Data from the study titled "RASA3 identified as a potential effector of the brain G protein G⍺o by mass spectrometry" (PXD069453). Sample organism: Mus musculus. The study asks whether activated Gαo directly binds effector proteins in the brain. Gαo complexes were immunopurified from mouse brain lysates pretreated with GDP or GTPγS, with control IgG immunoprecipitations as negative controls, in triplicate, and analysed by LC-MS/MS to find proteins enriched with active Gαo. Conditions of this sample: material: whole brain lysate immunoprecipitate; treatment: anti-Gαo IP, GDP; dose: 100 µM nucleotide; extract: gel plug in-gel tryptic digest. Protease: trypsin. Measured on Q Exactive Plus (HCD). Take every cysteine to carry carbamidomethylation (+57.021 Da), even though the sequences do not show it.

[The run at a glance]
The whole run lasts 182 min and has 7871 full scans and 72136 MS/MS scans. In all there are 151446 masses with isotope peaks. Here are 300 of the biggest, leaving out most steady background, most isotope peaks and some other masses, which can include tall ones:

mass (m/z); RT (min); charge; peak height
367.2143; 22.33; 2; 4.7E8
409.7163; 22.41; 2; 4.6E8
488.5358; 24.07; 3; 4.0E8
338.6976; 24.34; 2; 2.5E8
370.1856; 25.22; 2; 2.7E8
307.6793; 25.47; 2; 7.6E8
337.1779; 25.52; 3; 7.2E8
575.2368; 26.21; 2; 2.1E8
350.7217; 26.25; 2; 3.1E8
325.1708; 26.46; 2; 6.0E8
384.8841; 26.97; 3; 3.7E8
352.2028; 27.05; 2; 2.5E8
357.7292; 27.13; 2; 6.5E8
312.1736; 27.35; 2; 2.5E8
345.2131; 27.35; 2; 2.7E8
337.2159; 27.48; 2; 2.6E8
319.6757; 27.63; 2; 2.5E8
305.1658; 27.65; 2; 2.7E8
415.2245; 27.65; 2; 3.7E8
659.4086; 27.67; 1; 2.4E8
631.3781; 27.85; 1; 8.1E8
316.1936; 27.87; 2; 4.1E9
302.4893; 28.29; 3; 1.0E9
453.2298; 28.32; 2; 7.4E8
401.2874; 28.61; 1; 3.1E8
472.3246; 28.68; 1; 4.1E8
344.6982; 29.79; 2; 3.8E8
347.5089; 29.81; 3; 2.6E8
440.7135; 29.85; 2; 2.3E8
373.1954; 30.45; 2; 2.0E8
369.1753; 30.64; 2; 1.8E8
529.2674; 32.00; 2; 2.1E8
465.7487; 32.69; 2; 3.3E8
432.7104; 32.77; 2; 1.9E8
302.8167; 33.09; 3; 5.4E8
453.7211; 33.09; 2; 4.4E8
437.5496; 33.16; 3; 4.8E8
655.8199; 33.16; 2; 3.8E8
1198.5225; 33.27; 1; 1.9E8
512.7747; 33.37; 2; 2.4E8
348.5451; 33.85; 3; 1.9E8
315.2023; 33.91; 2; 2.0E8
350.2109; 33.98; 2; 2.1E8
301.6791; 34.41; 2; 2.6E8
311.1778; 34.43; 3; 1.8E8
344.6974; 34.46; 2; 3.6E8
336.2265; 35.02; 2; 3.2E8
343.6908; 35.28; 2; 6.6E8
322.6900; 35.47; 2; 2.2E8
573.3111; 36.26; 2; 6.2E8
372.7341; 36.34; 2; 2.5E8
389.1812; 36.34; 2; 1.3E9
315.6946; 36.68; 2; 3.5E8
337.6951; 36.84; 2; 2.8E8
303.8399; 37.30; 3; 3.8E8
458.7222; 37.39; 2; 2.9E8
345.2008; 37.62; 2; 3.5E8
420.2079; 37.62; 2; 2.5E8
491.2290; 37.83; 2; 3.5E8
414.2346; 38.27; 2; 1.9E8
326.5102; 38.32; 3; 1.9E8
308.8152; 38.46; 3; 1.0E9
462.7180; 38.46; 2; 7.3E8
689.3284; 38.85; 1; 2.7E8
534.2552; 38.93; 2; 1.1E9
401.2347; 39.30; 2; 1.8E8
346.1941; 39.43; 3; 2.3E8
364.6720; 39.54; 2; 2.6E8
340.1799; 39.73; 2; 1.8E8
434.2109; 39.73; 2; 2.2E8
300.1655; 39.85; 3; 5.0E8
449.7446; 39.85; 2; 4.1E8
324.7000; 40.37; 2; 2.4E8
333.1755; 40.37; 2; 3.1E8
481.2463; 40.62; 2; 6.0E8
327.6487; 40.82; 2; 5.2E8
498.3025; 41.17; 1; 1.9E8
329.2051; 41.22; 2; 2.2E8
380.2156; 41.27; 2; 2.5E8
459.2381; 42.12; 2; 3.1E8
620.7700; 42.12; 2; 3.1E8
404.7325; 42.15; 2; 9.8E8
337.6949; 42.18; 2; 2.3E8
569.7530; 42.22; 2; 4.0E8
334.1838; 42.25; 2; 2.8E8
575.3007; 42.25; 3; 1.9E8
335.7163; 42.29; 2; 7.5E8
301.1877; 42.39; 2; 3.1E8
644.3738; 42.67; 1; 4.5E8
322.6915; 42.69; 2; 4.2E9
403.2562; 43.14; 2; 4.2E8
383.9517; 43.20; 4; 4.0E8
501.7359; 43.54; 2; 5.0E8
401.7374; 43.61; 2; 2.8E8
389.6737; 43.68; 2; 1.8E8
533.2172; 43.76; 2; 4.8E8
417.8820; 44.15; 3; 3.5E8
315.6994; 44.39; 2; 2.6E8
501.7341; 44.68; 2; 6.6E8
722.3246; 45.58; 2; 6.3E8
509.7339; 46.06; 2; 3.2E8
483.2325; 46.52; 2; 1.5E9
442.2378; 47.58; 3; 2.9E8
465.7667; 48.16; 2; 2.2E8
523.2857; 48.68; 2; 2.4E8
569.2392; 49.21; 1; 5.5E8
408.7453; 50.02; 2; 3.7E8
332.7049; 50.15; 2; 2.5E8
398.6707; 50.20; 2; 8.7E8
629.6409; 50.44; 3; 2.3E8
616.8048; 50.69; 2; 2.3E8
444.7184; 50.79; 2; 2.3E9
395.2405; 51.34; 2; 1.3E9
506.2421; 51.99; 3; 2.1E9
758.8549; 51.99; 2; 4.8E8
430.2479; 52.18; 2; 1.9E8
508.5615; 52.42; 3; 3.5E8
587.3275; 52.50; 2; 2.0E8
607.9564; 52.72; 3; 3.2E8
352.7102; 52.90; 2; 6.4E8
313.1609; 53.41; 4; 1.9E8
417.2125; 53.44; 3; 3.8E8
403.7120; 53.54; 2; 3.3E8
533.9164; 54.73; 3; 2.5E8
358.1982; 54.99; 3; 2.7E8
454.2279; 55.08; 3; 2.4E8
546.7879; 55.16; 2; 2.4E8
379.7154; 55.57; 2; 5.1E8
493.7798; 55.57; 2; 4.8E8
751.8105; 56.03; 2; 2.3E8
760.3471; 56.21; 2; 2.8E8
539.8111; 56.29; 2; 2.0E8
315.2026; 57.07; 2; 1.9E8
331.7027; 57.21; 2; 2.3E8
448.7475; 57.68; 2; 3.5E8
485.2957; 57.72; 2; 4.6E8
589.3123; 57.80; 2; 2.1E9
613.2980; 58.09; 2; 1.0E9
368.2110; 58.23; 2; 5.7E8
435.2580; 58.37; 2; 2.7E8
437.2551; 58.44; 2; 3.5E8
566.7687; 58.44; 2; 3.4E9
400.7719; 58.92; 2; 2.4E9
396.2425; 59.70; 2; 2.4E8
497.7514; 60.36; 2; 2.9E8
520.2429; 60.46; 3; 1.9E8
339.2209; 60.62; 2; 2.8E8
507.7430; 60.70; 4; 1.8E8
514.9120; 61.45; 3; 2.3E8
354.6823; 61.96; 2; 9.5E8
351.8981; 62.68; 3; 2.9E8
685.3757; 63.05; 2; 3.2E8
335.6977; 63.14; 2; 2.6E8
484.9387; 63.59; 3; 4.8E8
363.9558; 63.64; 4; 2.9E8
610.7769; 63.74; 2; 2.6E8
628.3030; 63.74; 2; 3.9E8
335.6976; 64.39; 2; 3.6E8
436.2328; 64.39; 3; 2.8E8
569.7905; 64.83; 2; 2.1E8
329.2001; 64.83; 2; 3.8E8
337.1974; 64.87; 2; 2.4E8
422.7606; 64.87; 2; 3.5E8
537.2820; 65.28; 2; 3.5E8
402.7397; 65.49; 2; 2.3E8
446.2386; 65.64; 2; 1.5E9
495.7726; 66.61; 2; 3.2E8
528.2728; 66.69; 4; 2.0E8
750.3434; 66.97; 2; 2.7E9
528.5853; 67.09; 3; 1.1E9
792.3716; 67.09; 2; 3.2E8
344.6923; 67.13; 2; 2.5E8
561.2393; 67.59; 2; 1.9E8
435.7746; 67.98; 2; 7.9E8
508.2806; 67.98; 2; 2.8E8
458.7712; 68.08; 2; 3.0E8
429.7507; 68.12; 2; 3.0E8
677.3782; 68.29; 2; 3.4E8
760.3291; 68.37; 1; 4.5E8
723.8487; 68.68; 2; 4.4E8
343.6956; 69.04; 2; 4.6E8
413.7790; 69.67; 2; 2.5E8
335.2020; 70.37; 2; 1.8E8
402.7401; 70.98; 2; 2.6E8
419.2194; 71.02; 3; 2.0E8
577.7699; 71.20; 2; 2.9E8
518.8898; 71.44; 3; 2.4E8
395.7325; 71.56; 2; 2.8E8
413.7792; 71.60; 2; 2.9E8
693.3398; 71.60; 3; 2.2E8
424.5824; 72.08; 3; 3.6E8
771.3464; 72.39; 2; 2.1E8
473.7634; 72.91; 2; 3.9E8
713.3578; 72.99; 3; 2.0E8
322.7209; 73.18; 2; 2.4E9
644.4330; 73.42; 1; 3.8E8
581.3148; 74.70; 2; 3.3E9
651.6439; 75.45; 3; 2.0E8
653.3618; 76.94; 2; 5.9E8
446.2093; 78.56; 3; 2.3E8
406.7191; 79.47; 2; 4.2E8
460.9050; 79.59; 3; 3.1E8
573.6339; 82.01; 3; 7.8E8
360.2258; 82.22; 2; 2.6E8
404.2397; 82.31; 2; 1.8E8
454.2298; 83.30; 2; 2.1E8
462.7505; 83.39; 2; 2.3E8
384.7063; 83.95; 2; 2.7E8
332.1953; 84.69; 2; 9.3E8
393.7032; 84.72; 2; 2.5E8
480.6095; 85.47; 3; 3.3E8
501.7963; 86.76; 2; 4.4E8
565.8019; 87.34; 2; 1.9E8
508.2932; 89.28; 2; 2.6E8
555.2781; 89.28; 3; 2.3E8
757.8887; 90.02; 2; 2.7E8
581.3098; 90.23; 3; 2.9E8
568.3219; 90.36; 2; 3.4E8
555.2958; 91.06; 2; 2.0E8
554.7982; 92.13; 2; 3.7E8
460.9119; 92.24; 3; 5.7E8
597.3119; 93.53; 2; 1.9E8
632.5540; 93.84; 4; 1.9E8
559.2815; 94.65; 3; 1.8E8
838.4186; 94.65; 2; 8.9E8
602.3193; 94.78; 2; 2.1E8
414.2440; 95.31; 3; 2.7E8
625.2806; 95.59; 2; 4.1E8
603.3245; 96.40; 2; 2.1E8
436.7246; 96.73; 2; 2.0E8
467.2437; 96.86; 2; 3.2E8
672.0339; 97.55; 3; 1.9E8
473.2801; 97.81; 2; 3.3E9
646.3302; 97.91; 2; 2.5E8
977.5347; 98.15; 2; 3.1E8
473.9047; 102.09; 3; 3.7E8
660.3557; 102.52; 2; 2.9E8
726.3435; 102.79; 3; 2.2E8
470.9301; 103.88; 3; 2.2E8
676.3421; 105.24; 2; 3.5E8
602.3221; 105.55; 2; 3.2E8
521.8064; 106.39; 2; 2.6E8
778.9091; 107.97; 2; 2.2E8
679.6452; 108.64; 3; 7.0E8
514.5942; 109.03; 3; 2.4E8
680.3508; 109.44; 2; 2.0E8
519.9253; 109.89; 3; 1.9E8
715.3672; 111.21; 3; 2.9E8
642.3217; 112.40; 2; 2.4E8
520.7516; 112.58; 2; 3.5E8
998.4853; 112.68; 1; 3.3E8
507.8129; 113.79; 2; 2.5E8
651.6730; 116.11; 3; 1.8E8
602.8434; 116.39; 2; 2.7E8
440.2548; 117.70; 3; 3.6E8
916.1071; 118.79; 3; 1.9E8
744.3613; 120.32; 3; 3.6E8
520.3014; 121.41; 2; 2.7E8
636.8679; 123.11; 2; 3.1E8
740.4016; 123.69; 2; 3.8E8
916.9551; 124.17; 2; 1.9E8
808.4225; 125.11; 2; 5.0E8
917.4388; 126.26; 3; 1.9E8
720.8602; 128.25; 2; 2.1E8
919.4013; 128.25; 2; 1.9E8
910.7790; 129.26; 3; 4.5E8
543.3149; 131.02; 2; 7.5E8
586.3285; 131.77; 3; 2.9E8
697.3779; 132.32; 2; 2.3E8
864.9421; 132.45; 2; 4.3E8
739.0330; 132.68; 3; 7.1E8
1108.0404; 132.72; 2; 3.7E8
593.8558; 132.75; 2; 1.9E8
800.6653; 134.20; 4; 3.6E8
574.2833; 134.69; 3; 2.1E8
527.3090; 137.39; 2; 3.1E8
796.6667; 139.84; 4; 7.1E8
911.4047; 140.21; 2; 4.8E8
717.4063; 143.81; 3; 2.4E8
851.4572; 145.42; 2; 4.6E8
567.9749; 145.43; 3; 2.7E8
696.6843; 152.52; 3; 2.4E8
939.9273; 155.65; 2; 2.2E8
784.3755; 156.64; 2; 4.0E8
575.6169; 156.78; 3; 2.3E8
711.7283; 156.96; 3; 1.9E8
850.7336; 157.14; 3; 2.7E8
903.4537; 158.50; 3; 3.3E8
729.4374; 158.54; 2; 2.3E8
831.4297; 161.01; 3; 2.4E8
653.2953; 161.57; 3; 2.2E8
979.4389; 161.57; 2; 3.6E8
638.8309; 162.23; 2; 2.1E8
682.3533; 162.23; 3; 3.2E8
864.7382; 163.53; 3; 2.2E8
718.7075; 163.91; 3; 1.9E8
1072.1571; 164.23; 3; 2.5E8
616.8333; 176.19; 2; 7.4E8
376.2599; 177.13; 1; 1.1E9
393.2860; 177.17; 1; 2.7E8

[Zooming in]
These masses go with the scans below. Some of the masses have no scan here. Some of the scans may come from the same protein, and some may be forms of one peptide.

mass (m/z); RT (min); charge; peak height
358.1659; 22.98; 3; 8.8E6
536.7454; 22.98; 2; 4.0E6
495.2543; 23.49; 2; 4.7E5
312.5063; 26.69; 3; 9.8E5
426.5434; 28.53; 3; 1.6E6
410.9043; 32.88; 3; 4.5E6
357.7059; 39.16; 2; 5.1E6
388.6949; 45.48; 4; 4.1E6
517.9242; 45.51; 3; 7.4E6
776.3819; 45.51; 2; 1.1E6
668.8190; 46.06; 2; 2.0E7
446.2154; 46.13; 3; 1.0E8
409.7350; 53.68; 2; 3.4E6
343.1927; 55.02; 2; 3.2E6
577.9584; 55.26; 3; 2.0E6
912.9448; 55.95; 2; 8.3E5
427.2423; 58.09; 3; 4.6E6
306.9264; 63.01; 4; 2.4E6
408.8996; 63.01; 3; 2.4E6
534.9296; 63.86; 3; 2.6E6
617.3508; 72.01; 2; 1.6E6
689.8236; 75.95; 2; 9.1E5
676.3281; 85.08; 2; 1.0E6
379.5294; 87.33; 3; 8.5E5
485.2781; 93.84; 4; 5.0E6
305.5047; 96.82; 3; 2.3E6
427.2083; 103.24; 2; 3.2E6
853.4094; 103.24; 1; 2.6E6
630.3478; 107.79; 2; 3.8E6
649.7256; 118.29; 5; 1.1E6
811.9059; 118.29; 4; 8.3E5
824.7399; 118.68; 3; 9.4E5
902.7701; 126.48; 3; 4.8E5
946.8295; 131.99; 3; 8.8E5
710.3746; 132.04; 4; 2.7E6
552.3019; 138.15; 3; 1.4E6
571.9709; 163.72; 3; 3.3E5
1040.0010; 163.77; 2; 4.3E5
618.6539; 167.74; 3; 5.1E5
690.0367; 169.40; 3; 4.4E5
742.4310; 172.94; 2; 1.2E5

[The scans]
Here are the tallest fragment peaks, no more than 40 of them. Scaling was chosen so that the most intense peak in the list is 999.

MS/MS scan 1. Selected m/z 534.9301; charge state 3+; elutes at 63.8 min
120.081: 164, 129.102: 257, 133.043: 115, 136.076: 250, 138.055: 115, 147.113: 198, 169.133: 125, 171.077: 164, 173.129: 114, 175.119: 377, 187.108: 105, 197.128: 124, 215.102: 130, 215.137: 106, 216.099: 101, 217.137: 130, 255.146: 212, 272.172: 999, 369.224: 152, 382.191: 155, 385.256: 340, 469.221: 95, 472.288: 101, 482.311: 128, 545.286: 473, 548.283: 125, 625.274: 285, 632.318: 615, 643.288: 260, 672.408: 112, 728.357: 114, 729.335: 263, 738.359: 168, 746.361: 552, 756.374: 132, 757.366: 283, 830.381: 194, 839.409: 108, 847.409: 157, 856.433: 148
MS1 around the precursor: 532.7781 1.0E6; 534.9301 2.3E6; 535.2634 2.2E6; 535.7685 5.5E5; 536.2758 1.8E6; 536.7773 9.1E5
Assignments: imm(C(cam)) at 133.043, y(1) at 175.119, LT-H2O internal at 197.128, LT internal at 215.137, TN internal at 216.099, a(2) at 217.137, y(2)-NH3 at 255.146, y(2) at 272.172, b(3) at 382.191, y(3) at 385.256, b(4) at 469.221, y(4) at 545.286, b(6)-H2O at 625.274, y(5) at 632.318, b(6) at 643.288, y(6)-H2O at 728.357, y(6)-NH3 at 729.335, b(7)-H2O at 738.359, y(6) at 746.361, b(7) at 756.374, y(7)-NH3 at 830.381, b(8)-H2O at 839.409, y(7) at 847.409
Call: LMHSSSLTNSCIPR
How sure: 0.99

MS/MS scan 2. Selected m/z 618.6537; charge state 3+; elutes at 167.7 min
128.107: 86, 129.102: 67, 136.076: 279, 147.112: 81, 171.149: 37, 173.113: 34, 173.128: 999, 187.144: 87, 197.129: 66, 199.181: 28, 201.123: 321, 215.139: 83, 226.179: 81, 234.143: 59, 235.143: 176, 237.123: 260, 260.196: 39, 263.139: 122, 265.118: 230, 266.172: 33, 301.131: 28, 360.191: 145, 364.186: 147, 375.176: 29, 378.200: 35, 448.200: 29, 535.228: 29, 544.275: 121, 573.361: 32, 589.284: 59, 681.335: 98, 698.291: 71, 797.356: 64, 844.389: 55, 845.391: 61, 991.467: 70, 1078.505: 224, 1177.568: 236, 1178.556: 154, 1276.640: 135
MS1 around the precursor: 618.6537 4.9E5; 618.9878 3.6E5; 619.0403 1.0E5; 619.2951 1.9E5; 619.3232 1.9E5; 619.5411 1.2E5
Assignments: y(1)-H2O at 129.102, imm(Y) at 136.076, y(1) at 147.112, a(2) at 173.128, IT-CO internal at 187.144, IT-H2O internal at 197.129, b(2) at 201.123, IT internal at 215.139, y(2) at 234.143, YV-CO internal at 235.143, TY-CO internal at 237.123, YV internal at 263.139, TY internal at 265.118, YH internal at 301.131, ITY-H2O internal at 360.191, y(3)-NH3 at 364.186, ITY internal at 378.200, FYH internal at 448.200, SFYH internal at 535.228, y(4) at 544.275, y(9) 2+ at 589.284, y(5) at 681.335, y(6) at 844.389, y(7) at 991.467, y(8) at 1078.505, y(9) at 1177.568, y(10) at 1276.640
Call: SIITYVVSFYHYFSK
How sure: 0.99

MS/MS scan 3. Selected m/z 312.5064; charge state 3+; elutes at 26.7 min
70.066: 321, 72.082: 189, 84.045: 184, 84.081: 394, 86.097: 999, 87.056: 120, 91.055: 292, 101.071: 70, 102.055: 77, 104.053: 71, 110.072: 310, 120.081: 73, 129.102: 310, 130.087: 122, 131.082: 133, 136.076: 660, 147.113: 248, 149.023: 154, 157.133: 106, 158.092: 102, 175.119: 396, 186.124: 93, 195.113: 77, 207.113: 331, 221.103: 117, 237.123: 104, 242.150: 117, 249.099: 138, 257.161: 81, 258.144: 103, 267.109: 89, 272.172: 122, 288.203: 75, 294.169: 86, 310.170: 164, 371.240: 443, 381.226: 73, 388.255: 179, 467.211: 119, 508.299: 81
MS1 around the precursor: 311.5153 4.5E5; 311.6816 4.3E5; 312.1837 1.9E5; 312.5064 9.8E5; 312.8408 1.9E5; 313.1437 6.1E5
Assignments: imm(P) at 70.066, imm(V) at 72.082, imm(E-H2O) at 84.045, imm(L/I) at 86.097, a(1) at 87.056, imm(E) at 102.055, imm(H) at 110.072, a(2) at 158.092, y(1) at 175.119, y(3) 2+ at 186.124, EH-H2O internal at 249.099, y(2)-NH3 at 257.161, EH internal at 267.109, y(5)-H2O 2+ at 310.170, y(3) at 371.240, y(4) at 508.299
Call: NAIEHPVR
How sure: 0.90

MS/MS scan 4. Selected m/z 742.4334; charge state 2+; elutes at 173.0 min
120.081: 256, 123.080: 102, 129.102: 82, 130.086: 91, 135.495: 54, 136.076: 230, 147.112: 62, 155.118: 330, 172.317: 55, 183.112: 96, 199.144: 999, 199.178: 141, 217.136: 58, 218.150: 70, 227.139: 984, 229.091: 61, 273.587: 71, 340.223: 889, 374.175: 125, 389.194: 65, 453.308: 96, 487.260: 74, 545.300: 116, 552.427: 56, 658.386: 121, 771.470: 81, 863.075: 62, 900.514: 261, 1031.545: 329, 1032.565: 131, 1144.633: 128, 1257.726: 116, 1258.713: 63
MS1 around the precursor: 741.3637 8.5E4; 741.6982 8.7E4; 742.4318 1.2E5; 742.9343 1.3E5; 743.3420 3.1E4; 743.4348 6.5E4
Assignments: y(1)-H2O at 129.102, y(1)-NH3 at 130.086, y(1) at 147.112, a(2) at 199.144, y(2) at 218.150, b(2) at 227.139, NN internal at 229.091, b(3) at 340.223, IME internal at 374.175, b(4) at 453.308, LIME internal at 487.260, y(5) at 545.300, y(6) at 658.386, y(7) at 771.470, y(8) at 900.514, y(9) at 1031.545, y(10) at 1144.633, y(11) at 1257.726
Call: [Delta:H(2)C(2)]-TVLIMELINNVAK
How sure: 0.85

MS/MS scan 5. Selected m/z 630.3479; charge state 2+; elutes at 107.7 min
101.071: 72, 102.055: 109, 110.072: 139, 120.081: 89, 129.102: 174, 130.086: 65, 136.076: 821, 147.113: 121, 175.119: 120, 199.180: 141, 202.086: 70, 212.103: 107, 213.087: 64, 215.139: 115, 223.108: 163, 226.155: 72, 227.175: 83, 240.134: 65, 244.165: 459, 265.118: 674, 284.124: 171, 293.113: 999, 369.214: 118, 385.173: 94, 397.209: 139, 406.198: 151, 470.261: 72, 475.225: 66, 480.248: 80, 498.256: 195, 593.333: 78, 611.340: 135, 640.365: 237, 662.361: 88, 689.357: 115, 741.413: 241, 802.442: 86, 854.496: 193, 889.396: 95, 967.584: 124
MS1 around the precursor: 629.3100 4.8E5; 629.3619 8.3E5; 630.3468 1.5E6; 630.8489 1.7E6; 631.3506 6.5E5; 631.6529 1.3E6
Assignments: no assignments
Call: no reliable match

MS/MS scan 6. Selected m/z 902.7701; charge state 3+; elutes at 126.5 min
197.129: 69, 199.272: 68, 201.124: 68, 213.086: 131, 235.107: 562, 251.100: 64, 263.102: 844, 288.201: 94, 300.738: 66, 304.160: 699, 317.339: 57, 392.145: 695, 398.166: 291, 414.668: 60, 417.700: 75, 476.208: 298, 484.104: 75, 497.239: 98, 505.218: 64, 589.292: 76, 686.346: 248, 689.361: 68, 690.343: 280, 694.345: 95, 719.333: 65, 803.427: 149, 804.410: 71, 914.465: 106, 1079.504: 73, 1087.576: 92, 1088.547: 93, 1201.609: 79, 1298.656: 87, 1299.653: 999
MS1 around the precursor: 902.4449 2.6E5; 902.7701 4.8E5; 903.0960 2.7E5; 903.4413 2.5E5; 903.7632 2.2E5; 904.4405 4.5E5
Assignments: no assignments
Call: unassigned

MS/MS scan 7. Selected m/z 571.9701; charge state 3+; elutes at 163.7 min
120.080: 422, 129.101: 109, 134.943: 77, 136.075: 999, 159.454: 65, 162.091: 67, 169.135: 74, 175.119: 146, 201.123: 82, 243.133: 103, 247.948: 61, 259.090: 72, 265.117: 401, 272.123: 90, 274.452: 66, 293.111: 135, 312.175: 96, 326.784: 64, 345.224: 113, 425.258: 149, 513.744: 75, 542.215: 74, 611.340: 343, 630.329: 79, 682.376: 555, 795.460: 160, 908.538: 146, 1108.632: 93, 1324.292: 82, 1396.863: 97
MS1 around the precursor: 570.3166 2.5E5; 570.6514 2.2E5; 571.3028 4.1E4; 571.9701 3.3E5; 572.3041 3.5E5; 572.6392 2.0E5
Assignments: imm(Y) at 136.075, y(1) at 175.119, EL internal at 243.133, EE internal at 259.090, a(2) at 265.117, AAE internal at 272.123, b(2) at 293.111, y(2) at 312.175, y(3) at 425.258, y(4) at 611.340, y(5) at 682.376, y(6) at 795.460, y(7) at 908.538, y(9) at 1108.632
Call: YEELAAELLAWIHR
How sure: 0.99

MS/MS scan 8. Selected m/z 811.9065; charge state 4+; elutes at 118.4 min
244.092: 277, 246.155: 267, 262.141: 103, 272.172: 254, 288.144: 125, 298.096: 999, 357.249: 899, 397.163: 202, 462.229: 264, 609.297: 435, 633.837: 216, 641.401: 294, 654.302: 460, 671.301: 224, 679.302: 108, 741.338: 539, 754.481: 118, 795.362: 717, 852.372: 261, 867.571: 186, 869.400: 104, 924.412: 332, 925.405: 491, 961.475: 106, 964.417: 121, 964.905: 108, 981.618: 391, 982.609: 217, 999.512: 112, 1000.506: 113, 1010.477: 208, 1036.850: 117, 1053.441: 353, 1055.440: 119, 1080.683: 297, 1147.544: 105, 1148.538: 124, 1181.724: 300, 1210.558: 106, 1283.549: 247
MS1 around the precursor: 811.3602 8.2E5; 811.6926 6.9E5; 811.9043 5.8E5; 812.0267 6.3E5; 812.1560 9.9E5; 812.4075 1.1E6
Assignments: AGD internal at 244.092, b(2) at 298.096, y(3) at 357.249, b(3) at 397.163, y(6) at 641.401, y(7) at 754.481, y(8) at 867.571, y(9) at 981.618, y(10) at 1080.683, y(11) at 1181.724
Call: HCVMVEAAGDRTEEFHGHTVNLLGNLPLK
How sure: 0.90

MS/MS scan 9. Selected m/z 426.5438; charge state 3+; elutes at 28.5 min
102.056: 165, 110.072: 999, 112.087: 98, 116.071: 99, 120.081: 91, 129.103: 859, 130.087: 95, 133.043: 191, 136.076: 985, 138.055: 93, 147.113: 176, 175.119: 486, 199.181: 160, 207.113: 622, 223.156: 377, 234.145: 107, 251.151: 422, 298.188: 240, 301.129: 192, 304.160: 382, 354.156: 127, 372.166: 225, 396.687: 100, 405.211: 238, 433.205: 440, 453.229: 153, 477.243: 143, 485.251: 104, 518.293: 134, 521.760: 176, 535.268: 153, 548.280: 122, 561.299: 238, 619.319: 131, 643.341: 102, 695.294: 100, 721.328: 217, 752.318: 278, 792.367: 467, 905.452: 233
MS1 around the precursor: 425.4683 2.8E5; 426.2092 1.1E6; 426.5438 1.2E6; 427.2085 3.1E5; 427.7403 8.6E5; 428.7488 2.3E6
Assignments: no assignments
Call: no confident match

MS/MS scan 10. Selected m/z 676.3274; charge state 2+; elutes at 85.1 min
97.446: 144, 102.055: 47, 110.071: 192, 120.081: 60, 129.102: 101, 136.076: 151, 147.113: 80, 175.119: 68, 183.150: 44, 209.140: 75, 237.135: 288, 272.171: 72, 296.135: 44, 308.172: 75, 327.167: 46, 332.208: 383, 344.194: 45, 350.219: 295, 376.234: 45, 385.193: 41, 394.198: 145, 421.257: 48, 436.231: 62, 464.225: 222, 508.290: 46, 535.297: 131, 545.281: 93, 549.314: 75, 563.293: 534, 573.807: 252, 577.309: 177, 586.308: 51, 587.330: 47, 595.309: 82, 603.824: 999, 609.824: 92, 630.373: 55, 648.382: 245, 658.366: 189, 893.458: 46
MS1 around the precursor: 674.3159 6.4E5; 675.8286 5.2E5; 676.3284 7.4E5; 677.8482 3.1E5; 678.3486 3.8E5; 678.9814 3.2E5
Assignments: no assignments
Call: not identified

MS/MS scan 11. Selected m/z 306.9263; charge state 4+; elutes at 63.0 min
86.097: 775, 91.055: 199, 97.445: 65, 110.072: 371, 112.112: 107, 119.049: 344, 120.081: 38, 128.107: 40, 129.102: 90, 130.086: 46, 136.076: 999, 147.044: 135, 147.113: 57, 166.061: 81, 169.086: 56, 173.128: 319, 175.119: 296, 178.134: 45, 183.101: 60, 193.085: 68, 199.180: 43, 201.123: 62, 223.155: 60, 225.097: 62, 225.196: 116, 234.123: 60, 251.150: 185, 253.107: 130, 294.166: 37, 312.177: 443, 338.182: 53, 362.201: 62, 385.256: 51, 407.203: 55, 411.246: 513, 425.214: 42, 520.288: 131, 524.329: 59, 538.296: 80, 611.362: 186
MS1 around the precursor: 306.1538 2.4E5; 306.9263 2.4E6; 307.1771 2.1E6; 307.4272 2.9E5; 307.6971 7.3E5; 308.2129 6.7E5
Assignments: imm(L/I) at 86.097, imm(H) at 110.072, imm(Y) at 136.076, SL-CO internal at 173.128, y(1) at 175.119, SL internal at 201.123, LH-CO internal at 223.155, HS internal at 225.097, LH internal at 251.150, y(2)-H2O at 294.166, y(2) at 312.177, LHS internal at 338.182, y(3) at 411.246, HSLS internal at 425.214, y(4) at 524.329, y(5) at 611.362
Call: YLHSLSIVHR
How sure: 0.99

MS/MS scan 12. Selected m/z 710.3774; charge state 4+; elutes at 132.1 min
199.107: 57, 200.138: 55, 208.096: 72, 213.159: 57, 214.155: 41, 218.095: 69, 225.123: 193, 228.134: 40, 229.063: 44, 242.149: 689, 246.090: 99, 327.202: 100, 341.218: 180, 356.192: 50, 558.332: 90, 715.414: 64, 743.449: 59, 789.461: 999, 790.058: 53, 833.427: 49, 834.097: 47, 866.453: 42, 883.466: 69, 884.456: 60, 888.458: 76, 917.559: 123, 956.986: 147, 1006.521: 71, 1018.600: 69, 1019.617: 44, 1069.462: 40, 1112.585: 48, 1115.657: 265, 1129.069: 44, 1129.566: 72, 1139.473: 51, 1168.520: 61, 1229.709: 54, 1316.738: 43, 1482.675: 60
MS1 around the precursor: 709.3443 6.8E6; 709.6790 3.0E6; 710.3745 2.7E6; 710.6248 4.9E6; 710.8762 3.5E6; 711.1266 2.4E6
Assignments: PT internal at 199.107, QV-CO internal at 200.138, VL internal at 213.159, a(2) at 214.155, NM-CO internal at 218.095, b(2)-NH3 at 225.123, QV internal at 228.134, b(2) at 242.149, NM internal at 246.090, PTK internal at 327.202, b(3) at 341.218, LQN internal at 356.192, y(9) 2+ at 558.332, y(12) 2+ at 715.414, y(6) at 789.461, y(21) 3+ at 833.427, y(22) 3+ at 866.453, y(15) 2+ at 888.458, y(7) at 917.559, y(16) 2+ at 956.986, y(17) 2+ at 1006.521, y(8) at 1018.600, y(9) at 1115.657, y(19) 2+ at 1129.069, y(19) 2+ 13C at 1129.566, y(10) at 1229.709, y(11) at 1316.738
Call: IQVLQNMVHCADLSNPTKPLQLYR
How sure: 0.99

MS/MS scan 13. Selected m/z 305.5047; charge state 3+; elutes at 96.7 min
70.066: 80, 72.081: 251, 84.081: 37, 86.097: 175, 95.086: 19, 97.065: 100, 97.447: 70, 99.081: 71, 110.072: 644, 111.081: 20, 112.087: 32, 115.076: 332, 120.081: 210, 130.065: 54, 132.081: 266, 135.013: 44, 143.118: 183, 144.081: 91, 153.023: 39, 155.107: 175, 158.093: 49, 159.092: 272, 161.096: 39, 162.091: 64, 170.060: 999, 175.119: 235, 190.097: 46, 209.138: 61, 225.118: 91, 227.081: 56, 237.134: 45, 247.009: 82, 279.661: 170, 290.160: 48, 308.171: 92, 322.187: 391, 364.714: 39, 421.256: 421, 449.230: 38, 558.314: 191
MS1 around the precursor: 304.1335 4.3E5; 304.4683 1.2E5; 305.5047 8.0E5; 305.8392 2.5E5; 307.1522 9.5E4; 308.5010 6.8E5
Assignments: imm(V) at 72.081, imm(L/I) at 86.097, imm(H) at 110.072, imm(R-NH3) at 112.087, imm(F) at 120.081, y(1)-NH3 at 158.093, imm(W) at 159.092, y(1) at 175.119, HV-CO internal at 209.138, HV internal at 237.134, y(4) 2+ at 279.661, GLH internal at 308.171, y(2) at 322.187, y(6) 2+ at 364.714, y(3) at 421.256, y(4) at 558.314
Call: WGLHVFR
How sure: 0.99

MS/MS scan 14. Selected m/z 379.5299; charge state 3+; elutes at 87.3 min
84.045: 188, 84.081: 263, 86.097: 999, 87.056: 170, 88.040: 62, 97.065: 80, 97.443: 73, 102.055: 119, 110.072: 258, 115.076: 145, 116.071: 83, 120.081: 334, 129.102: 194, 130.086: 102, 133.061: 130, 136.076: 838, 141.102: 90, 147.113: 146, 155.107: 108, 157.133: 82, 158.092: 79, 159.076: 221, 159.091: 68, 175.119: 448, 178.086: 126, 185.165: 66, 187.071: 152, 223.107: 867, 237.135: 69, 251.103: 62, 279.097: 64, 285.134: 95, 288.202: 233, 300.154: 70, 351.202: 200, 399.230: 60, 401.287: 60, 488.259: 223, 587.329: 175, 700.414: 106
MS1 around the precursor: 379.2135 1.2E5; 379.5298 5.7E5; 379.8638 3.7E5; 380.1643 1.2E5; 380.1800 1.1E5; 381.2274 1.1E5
Assignments: imm(K-NH3) at 84.081, imm(L/I) at 86.097, imm(D) at 88.040, imm(H) at 110.072, imm(F) at 120.081, y(1)-H2O at 129.102, y(1)-NH3 at 130.086, imm(Y) at 136.076, y(1) at 147.113, DA-CO internal at 159.076, DA internal at 187.071, a(2) at 223.107, VH internal at 237.135, b(2) at 251.103, YD internal at 279.097, HF internal at 285.134, DAL internal at 300.154, y(3) at 351.202, y(4) at 488.259, y(5) at 587.329, y(6) at 700.414
Call: SYDALVHFGK
How sure: 0.99

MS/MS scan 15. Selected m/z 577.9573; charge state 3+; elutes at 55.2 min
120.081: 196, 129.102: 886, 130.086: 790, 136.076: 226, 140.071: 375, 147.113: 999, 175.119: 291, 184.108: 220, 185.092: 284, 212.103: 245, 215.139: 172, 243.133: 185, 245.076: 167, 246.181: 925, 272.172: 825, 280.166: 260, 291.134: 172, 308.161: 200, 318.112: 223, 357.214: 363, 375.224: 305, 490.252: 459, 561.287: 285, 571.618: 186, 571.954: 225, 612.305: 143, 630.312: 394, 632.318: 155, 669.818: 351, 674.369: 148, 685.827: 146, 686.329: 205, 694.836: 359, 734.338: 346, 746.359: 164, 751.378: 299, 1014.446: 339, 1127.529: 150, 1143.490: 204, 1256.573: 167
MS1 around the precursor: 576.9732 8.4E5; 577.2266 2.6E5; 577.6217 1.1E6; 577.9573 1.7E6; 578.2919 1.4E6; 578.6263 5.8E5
Assignments: y(1) at 175.119, y(2) at 272.172, parent-H2O 3+ at 571.618, parent-NH3 3+ at 571.954, y(5) at 632.318, y(6) at 746.359
Call: KLMHSSSLTNSCIPR via the M+1 peak
How sure: 0.75
Alternatives: KLMHSSSLTN[Deamidated]SCIPR (prob. 0.05)
The 1 Da shift has two readings: isotope or deamidation.

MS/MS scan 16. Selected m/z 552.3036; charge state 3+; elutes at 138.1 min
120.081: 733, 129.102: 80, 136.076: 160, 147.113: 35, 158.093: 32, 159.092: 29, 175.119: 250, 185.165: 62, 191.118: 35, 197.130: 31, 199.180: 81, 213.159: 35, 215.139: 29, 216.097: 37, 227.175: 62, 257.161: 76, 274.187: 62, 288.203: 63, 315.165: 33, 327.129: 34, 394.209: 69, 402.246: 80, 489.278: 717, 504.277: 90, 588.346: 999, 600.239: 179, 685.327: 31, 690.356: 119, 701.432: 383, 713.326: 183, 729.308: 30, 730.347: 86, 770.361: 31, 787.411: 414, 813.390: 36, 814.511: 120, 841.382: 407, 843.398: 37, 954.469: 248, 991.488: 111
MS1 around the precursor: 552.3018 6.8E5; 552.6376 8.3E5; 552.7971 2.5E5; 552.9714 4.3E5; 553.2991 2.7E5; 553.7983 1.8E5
Assignments: imm(F) at 120.081, y(1)-NH3 at 158.093, y(1) at 175.119, LV-CO internal at 185.165, a(2) at 191.118, LL-CO internal at 199.180, LV internal at 213.159, SQ internal at 216.097, LL internal at 227.175, y(2)-NH3 at 257.161, y(2) at 274.187, VSQ internal at 315.165, y(3) at 402.246, y(4) at 489.278, y(5) at 588.346, b(5) at 600.239, a(6) at 685.327, y(6) at 701.432, b(6) at 713.326, a(7) at 813.390, y(7) at 814.511, b(7) at 841.382, b(8) at 954.469
Call: AFEHDLQLLVSQVR
How sure: 0.99

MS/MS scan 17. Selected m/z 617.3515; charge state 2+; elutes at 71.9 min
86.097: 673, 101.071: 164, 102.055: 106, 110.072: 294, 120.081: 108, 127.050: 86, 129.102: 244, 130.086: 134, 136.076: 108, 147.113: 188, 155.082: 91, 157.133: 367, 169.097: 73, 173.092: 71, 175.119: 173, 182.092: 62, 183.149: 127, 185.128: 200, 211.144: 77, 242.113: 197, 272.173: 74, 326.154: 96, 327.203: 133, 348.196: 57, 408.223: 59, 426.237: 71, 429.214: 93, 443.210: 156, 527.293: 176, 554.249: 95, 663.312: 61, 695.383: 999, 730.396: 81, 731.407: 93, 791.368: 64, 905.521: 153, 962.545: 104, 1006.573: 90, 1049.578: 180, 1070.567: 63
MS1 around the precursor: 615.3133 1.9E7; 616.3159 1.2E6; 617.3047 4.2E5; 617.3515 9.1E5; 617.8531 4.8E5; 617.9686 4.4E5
Assignments: imm(L/I) at 86.097, GP internal at 155.082, a(2) at 157.133, PA internal at 169.097, y(1) at 175.119, PL-CO internal at 183.149, b(2) at 185.128, PL internal at 211.144, SGP internal at 242.113, y(2) at 272.173, y(7) 2+ at 348.196, b(5)-H2O at 408.223, b(5) at 426.237, y(5) at 527.293, y(7) at 695.383, y(9) at 905.521, b(11) at 962.545, y(11) at 1049.578
Call: AISGPLPAPASPR
How sure: 0.99

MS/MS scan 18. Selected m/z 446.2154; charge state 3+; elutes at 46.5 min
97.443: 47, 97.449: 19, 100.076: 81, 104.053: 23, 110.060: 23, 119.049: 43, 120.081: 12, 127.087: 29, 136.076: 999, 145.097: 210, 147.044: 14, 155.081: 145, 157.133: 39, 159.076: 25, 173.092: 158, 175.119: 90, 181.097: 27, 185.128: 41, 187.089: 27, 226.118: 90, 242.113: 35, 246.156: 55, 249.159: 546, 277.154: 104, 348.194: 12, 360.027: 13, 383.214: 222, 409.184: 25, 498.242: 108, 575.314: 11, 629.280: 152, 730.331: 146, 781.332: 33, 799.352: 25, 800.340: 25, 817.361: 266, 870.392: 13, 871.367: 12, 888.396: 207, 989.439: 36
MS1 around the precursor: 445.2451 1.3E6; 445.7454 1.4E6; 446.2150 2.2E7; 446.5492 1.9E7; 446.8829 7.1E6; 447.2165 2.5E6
Assignments: imm(M) at 104.053, imm(Y) at 136.076, AT-CO internal at 145.097, AT-H2O internal at 155.081, LA-CO internal at 157.133, AS internal at 159.076, AT internal at 173.092, y(1) at 175.119, LA internal at 185.128, y(2) at 246.156, a(2) at 249.159, b(2) at 277.154, b(3) at 348.194, y(3) at 383.214, y(7) 2+ at 409.184, y(4) at 498.242, y(5) at 629.280, y(6) at 730.331, y(7)-H2O at 799.352, y(7)-NH3 at 800.340, y(7) at 817.361, y(8)-H2O at 870.392, y(8)-NH3 at 871.367, y(8) at 888.396, y(9) at 989.439
Call: YLATASTMDHAR
How sure: 0.99

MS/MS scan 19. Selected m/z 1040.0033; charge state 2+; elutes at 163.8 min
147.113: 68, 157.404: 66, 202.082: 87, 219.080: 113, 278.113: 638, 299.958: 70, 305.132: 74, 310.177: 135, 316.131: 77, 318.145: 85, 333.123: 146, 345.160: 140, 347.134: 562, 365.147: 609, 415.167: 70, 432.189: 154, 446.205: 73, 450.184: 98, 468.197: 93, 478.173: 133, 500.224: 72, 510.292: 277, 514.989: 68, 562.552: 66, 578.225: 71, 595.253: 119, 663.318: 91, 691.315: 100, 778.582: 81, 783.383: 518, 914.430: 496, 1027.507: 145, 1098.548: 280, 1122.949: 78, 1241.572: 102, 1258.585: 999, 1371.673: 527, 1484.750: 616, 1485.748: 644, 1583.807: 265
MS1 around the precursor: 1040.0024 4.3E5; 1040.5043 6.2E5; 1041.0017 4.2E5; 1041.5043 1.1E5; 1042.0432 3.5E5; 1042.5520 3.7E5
Assignments: y(1) at 147.113, NS internal at 202.082, SM internal at 219.080, b(2) at 278.113, y(2) at 310.177, SMV internal at 318.145, NSM internal at 333.123, ICA internal at 345.160, b(3)-H2O at 347.134, b(3) at 365.147, NSMV internal at 432.189, b(4)-H2O at 478.173, y(4) at 510.292, b(5)-NH3 at 578.225, b(5) at 595.253, b(6)-NH3 at 691.315, y(7) at 783.383, y(8) at 914.430, y(9) at 1027.507, y(10) at 1098.548, y(11)-NH3 at 1241.572, y(11) at 1258.585, y(12) at 1371.673, y(13) at 1484.750, y(13) 13C at 1485.748, y(14) at 1583.807
Call: YNSMVLICALMGSESLYK
How sure: 0.99

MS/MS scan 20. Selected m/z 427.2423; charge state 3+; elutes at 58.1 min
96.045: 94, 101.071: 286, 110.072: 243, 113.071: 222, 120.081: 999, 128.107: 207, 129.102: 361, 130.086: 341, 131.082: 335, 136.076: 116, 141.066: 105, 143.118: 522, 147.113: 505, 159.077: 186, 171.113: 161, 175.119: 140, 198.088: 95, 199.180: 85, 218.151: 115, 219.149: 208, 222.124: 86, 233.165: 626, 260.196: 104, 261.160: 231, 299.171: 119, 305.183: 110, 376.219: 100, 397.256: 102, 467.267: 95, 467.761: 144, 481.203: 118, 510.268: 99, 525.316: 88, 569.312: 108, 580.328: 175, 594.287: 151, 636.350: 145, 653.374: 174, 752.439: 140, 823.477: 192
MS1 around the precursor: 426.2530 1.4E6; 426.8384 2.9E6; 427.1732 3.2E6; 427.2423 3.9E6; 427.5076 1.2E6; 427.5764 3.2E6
Assignments: imm(Q) at 101.071, imm(H) at 110.072, y(1)-H2O at 129.102, y(1)-NH3 at 130.086, a(2) at 131.082, b(2)-H2O at 141.066, y(1) at 147.113, b(2) at 159.077, b(3)-H2O at 198.088, y(2) at 260.196, GLQ internal at 299.171, y(3) at 397.256, y(8)-NH3 2+ at 467.761, b(6)-H2O at 510.268, y(4) at 525.316, y(5)-NH3 at 636.350, y(5) at 653.374, y(6) at 752.439, y(7) at 823.477
Call: GTGLQAVQQHIK
How sure: 0.99

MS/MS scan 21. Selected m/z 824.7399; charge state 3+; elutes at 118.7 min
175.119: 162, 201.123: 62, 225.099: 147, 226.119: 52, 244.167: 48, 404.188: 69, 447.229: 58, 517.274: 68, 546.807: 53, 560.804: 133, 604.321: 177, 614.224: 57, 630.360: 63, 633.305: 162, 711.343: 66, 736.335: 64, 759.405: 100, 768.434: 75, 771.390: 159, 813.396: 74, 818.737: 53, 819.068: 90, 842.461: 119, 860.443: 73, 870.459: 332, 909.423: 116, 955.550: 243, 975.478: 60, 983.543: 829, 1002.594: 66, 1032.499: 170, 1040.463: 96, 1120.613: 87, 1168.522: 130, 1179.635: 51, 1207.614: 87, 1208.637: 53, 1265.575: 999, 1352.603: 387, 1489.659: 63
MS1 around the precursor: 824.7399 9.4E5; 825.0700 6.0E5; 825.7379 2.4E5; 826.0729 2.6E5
Assignments: y(1) at 175.119, HS internal at 225.099, PAG internal at 226.119, y(4) at 447.229, b(11) 2+ at 560.804, b(12) 2+ at 604.321, y(5) at 633.305, y(13)-H2O 2+ at 736.335, b(8) at 771.390, parent-H2O 3+ at 818.737, parent-NH3 3+ at 819.068, a(9) at 842.461, b(9) at 870.459, y(7) at 909.423, a(10) at 955.550, b(10) at 983.543, y(8) at 1040.463, y(10) at 1168.522, y(11) at 1265.575, y(12) at 1352.603, y(13) at 1489.659
Call: NFRPAGGAVLHSPGAMFEWGSQR
How sure: 0.99

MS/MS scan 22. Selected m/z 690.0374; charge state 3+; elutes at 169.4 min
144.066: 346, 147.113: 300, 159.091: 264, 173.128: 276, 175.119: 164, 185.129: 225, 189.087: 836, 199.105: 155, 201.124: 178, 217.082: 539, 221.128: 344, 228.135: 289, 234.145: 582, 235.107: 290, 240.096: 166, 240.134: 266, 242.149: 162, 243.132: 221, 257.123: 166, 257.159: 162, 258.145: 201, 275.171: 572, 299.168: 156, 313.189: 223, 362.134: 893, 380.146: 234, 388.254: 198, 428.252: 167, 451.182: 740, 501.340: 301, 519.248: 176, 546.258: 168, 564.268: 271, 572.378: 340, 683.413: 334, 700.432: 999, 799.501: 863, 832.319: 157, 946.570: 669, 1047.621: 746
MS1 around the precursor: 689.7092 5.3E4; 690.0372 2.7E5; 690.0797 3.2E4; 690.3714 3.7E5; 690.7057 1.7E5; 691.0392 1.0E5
Assignments: y(1) at 147.113, SL-CO internal at 173.128, AL internal at 185.129, a(2) at 189.087, SL internal at 201.124, b(2) at 217.082, VQ internal at 228.135, YA internal at 235.107, IQ internal at 242.149, LE internal at 243.132, y(2)-H2O at 257.159, y(2)-NH3 at 258.145, y(2) at 275.171, QAL internal at 313.189, b(3)-H2O at 362.134, b(3) at 380.146, y(3) at 388.254, b(4) at 451.182, y(4) at 501.340, b(5)-H2O at 546.258, b(5) at 564.268, y(5) at 572.378, y(6)-NH3 at 683.413, y(6) at 700.432, y(7) at 799.501, y(8) at 946.570, y(9) at 1047.621
Call: DTYALEQSLTFVQALIQK
How sure: 0.99

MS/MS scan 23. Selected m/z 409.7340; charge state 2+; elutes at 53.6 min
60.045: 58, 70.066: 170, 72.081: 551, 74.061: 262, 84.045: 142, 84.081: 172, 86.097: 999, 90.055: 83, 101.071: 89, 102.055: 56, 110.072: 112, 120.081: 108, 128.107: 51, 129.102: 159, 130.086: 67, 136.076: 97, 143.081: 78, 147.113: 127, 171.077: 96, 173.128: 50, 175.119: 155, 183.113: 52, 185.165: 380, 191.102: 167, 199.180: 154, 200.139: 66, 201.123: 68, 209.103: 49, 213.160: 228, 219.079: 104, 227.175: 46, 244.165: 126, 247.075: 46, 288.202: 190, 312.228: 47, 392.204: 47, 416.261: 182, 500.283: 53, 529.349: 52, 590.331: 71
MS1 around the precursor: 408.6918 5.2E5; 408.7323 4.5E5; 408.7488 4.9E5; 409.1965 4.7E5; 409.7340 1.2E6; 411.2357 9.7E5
Assignments: a(1) at 60.045, imm(L/I) at 86.097, a(2) at 173.128, y(1) at 175.119, b(2)-H2O at 183.113, b(2) at 201.123, y(2) at 288.202
Call: SLGCLLR
How sure: 0.20
Alternatives: SLADITAK (prob. 0.10)
The evidence is split between these peptides.

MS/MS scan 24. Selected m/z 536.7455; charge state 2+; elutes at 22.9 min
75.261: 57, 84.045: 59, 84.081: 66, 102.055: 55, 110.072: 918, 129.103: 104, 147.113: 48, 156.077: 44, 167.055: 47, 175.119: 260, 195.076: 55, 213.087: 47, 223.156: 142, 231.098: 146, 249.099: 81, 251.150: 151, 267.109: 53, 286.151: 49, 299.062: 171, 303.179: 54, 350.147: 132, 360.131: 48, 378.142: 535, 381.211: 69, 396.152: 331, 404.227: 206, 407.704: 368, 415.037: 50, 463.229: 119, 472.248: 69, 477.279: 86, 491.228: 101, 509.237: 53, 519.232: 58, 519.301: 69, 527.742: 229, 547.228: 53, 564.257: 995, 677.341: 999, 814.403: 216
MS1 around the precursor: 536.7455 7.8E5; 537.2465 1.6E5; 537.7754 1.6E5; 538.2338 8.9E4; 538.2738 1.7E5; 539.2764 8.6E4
Assignments: imm(E-H2O) at 84.045, a(1) at 102.055, imm(H) at 110.072, y(1) at 175.119, HL-CO internal at 223.156, a(2) at 231.098, EH-H2O internal at 249.099, HL internal at 251.150, EH internal at 267.109, y(2)-NH3 at 286.151, y(2) at 303.179, b(3)-H2O at 378.142, b(3) at 396.152, y(3) at 404.227, y(6) 2+ at 407.704, b(4)-H2O at 491.228, b(4) at 509.237, parent-H2O 2+ at 527.742, y(4)-NH3 at 547.228, y(4) at 564.257, y(5) at 677.341, y(6) at 814.403
Call: EEHLCTQR
How sure: 0.99

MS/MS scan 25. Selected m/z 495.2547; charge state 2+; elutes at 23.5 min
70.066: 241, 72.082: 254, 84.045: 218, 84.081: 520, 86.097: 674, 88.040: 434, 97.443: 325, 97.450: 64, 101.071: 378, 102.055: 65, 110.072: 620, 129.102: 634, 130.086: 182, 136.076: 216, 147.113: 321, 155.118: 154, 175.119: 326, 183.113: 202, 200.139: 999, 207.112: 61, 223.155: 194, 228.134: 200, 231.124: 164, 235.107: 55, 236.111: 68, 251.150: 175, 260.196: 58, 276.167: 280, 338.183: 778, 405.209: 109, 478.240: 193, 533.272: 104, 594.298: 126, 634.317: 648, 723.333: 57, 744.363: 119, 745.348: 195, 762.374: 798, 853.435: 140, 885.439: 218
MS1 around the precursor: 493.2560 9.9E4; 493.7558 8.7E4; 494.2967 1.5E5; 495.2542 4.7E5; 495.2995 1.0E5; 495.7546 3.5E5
Assignments: imm(E-H2O) at 84.045, imm(L/I) at 86.097, imm(Q) at 101.071, imm(E) at 102.055, y(1) at 175.119, a(2) at 200.139, b(2) at 228.134, y(2) at 276.167, b(3)-H2O at 338.183, y(3) at 405.209, y(4) at 533.272, y(5) at 634.317, y(6)-H2O at 744.363, y(6)-NH3 at 745.348, y(6) at 762.374
Call: NLQTQETR
How sure: 0.99

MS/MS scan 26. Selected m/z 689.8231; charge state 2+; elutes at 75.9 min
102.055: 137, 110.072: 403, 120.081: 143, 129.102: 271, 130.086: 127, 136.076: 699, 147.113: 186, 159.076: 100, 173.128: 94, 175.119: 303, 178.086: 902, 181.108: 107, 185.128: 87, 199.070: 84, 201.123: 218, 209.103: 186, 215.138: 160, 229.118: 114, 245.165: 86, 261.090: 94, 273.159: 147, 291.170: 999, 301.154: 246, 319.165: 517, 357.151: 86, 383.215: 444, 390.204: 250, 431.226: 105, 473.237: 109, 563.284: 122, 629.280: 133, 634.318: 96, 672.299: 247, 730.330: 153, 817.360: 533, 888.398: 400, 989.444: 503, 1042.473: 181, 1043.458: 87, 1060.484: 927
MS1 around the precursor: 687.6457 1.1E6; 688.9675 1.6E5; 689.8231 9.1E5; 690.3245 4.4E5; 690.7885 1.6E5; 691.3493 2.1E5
Compared with scan 18, this peptide measures about 42.01 Da heavier. The peaks in common include that scan's y(1), y(3), y(5), y(6), y(7), y(8) and y(9). Shifted by that mass: scan 18's b(2) to 319.165, b(3) to 390.204.
Assignments: imm(H) at 110.072, imm(Y) at 136.076, AS internal at 159.076, y(1) at 175.119, a(1) at 178.086, HA-CO internal at 181.108, LA internal at 185.128, HA internal at 209.103, a(2) at 291.170, b(2)-H2O at 301.154, b(2) at 319.165, y(3) at 383.215, b(3) at 390.204, b(4)-H2O at 473.237, y(5) at 629.280, y(6) at 730.330, y(7) at 817.360, y(8) at 888.398, y(9) at 989.444, y(10)-H2O at 1042.473, y(10)-NH3 at 1043.458, y(10) at 1060.484
Call: [Acetyl]-YLATASTMDHAR
How sure: 0.70

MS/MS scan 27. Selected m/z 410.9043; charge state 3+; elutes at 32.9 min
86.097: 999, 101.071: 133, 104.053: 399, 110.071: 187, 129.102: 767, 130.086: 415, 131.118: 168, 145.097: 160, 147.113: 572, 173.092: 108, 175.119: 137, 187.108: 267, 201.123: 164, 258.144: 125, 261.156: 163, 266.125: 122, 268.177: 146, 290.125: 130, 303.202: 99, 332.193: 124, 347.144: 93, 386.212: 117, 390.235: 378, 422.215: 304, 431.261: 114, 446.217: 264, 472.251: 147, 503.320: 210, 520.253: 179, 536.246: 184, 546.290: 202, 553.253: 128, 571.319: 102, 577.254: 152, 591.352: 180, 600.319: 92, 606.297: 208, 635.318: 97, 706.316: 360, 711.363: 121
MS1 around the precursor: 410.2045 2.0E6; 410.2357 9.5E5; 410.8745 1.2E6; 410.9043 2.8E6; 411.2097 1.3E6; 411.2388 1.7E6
Assignments: imm(L/I) at 86.097, imm(Q) at 101.071, imm(M) at 104.053, y(1)-H2O at 129.102, y(1)-NH3 at 130.086, y(1) at 147.113, y(4)-NH3 2+ at 187.108, IS internal at 201.123, ISG internal at 258.144, b(2)-NH3 at 268.177, y(3) at 303.202, y(4) at 390.235, y(5) at 503.320, b(5) at 600.319, b(6)-NH3 at 711.363
Call: KRPMSQISGVK
How sure: 0.99

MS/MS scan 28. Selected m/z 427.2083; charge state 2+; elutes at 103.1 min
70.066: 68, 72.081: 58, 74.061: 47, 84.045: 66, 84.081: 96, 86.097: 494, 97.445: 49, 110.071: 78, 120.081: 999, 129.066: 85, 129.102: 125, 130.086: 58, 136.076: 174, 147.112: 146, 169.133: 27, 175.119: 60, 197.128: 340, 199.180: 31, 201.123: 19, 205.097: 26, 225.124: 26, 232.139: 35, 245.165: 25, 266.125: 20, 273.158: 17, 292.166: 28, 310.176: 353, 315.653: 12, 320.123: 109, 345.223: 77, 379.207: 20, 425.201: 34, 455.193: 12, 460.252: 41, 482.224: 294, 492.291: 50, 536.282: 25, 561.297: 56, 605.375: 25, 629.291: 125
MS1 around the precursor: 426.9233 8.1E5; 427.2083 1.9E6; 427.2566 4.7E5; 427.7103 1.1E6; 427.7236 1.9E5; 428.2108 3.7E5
Assignments: a(1) at 84.045, imm(K-NH3) at 84.081, imm(L/I) at 86.097, imm(F) at 120.081, y(1)-H2O at 129.102, y(1)-NH3 at 130.086, imm(Y) at 136.076, y(1) at 147.112, a(2) at 197.128, FG internal at 205.097, b(2) at 225.124, y(2)-H2O at 292.166, y(2) at 310.176, FGD internal at 320.123, y(3) at 425.201, y(4) at 482.224, y(5) at 629.291
Call: [Gln->pyro-Glu]-QIFGDYK
How sure: 0.99

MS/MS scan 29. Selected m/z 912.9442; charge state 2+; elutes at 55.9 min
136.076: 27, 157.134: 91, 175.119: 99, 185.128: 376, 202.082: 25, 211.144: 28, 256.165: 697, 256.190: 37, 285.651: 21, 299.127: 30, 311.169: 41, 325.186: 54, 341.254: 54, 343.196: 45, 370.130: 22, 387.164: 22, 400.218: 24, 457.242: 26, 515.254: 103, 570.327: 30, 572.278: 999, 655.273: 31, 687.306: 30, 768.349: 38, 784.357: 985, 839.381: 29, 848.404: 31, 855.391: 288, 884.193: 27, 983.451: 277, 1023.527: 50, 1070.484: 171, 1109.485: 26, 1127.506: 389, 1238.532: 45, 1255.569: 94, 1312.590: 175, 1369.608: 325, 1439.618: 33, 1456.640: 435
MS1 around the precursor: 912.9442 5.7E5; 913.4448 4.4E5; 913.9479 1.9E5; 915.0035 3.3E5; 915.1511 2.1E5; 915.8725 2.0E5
Assignments: a(2) at 157.134, y(1) at 175.119, b(2) at 185.128, SGG internal at 202.082, b(3) at 256.165, AALS internal at 343.196, y(4) at 515.254, b(7) at 570.327, y(5) at 572.278, y(6) at 687.306, y(7) at 784.357, y(8) at 855.391, y(10) at 983.451, b(13)-H2O at 1023.527, y(11) at 1070.484, y(12)-H2O at 1109.485, y(12) at 1127.506, y(13)-NH3 at 1238.532, y(13) at 1255.569, y(14) at 1312.590, y(15) at 1369.608, y(16)-NH3 at 1439.618, y(16) at 1456.640
Call: LAALSGGQGSGAAPDGPNER
How sure: 0.99

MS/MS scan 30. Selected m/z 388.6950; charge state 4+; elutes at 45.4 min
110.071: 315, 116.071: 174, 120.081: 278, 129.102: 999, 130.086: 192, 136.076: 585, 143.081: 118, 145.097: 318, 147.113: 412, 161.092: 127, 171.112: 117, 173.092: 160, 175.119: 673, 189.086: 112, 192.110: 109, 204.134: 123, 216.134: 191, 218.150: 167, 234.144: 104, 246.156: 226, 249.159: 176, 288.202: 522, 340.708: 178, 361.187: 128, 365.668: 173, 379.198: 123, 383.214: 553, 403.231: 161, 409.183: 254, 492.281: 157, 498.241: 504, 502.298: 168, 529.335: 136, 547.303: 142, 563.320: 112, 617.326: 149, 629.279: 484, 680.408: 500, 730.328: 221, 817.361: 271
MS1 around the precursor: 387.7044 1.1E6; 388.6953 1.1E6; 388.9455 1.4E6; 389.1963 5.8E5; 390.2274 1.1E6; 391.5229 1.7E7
Against scan 18, the neutral mass is about 215.13 Da heavier. Recurring here: scan 18's y(1), y(2), y(3), y(4), y(5), y(6), y(7) and y(7) 2+. Shifted by that mass: scan 18's b(2) to 492.281 (b(4) here), b(3) to 563.320 (b(5) here).
Assignments: imm(H) at 110.071, imm(Y) at 136.076, AT-CO internal at 145.097, ST-CO internal at 161.092, AT internal at 173.092, y(1) at 175.119, ST internal at 189.086, y(3) 2+ at 192.110, b(2) at 216.134, y(2) at 246.156, b(3)-H2O at 361.187, y(6) 2+ at 365.668, b(3) at 379.198, y(3) at 383.214, y(7) 2+ at 409.183, b(4) at 492.281, y(4) at 498.241, b(5) at 563.320, y(5) at 629.279, y(6) at 730.328, y(7) at 817.361
Call: SKYLATASTMDHAR
How sure: 0.99

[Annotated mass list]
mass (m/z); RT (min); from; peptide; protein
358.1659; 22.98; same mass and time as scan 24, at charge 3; EEHLCTQR; Tpm3 (or a close relative)
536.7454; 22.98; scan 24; EEHLCTQR; Tpm3 (or a close relative)
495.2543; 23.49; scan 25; NLQTQETR; Ptprn
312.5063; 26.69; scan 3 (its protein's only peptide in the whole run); NAIEHPVR; Tm9sf2 (rests on one peptide)
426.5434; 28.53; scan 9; unlabelled; -
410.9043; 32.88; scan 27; KRPMSQISGVK; Pde4d
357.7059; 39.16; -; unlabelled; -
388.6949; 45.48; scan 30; SKYLATASTMDHAR; Mbp (or a close relative)
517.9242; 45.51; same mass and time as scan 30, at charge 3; SKYLATASTMDHAR; Mbp (or a close relative)
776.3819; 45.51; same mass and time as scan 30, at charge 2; SKYLATASTMDHAR; Mbp (or a close relative)
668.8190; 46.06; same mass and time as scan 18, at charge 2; YLATASTMDHAR; Mbp (or a close relative)
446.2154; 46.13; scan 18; YLATASTMDHAR; Mbp (or a close relative)
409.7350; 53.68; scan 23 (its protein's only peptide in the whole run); SLGCLLR (only a guess); Ovol2, if the peptide is right (rests on one peptide)
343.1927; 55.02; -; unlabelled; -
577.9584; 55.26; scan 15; KLMHSSSLTNSCIPR via the M+1 peak (uncertain); Pde4d, if the peptide is right
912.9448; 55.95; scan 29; LAALSGGQGSGAAPDGPNER; Tprn
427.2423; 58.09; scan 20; GTGLQAVQQHIK; Sptbn4
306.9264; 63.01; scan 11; YLHSLSIVHR; Dclk2
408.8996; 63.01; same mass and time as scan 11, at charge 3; YLHSLSIVHR; Dclk2
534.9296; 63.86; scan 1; LMHSSSLTNSCIPR; Pde4d
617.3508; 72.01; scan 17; AISGPLPAPASPR; Wipf3
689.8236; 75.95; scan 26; [Acetyl]-YLATASTMDHAR (uncertain); Mbp (or a close relative), if the peptide is right
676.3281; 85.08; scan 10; unlabelled; -
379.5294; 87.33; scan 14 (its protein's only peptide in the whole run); SYDALVHFGK; Reep1 (rests on one peptide)
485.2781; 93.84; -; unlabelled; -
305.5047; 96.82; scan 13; WGLHVFR; Pde4d
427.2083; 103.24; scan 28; [Gln->pyro-Glu]-QIFGDYK; Plp1
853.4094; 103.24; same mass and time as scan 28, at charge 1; [Gln->pyro-Glu]-QIFGDYK; Plp1
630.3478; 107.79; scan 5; unlabelled; -
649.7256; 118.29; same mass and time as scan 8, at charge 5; HCVMVEAAGDRTEEFHGHTVNLLGNLPLK; Ric8a
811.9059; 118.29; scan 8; HCVMVEAAGDRTEEFHGHTVNLLGNLPLK; Ric8a
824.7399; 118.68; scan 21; NFRPAGGAVLHSPGAMFEWGSQR; Rogdi
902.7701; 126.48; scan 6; unlabelled; -
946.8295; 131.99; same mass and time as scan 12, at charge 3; IQVLQNMVHCADLSNPTKPLQLYR; Pde4d
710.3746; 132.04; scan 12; IQVLQNMVHCADLSNPTKPLQLYR; Pde4d
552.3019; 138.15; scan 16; AFEHDLQLLVSQVR; Sptbn4
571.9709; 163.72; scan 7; YEELAAELLAWIHR; Sptbn4
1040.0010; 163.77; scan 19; YNSMVLICALMGSESLYK; Rap1gds1
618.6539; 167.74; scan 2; SIITYVVSFYHYFSK; Sptbn4
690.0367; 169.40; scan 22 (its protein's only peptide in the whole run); DTYALEQSLTFVQALIQK; Grm7 (rests on one peptide)
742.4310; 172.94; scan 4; [Delta:H(2)C(2)]-TVLIMELINNVAK; Atp5f1b

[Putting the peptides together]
- Scans 1, 12, 13 and 27: 4 peptides of 3',5'-cyclic-AMP phosphodiesterase 4D (Pde4d, Q01063). These scans cover residues 297-307, 309-322, 343-349 and 548-571 of its 747 residues. Scan 15 may belong here too.
- Scans 2, 7, 16 and 20: 4 peptides of Spectrin beta chain (Sptbn4, E9PX29). These scans cover residues 273-287, 315-328, 1540-1551 and 1875-1888 of its 2561 residues.
- Scans 18 and 30: 2 peptides of Isoform 4 of Myelin basic protein (Mbp, P04370-4). These scans cover residues 11-24 of its 195 residues. Each could also come from a close relative. Scan 26 may belong here too.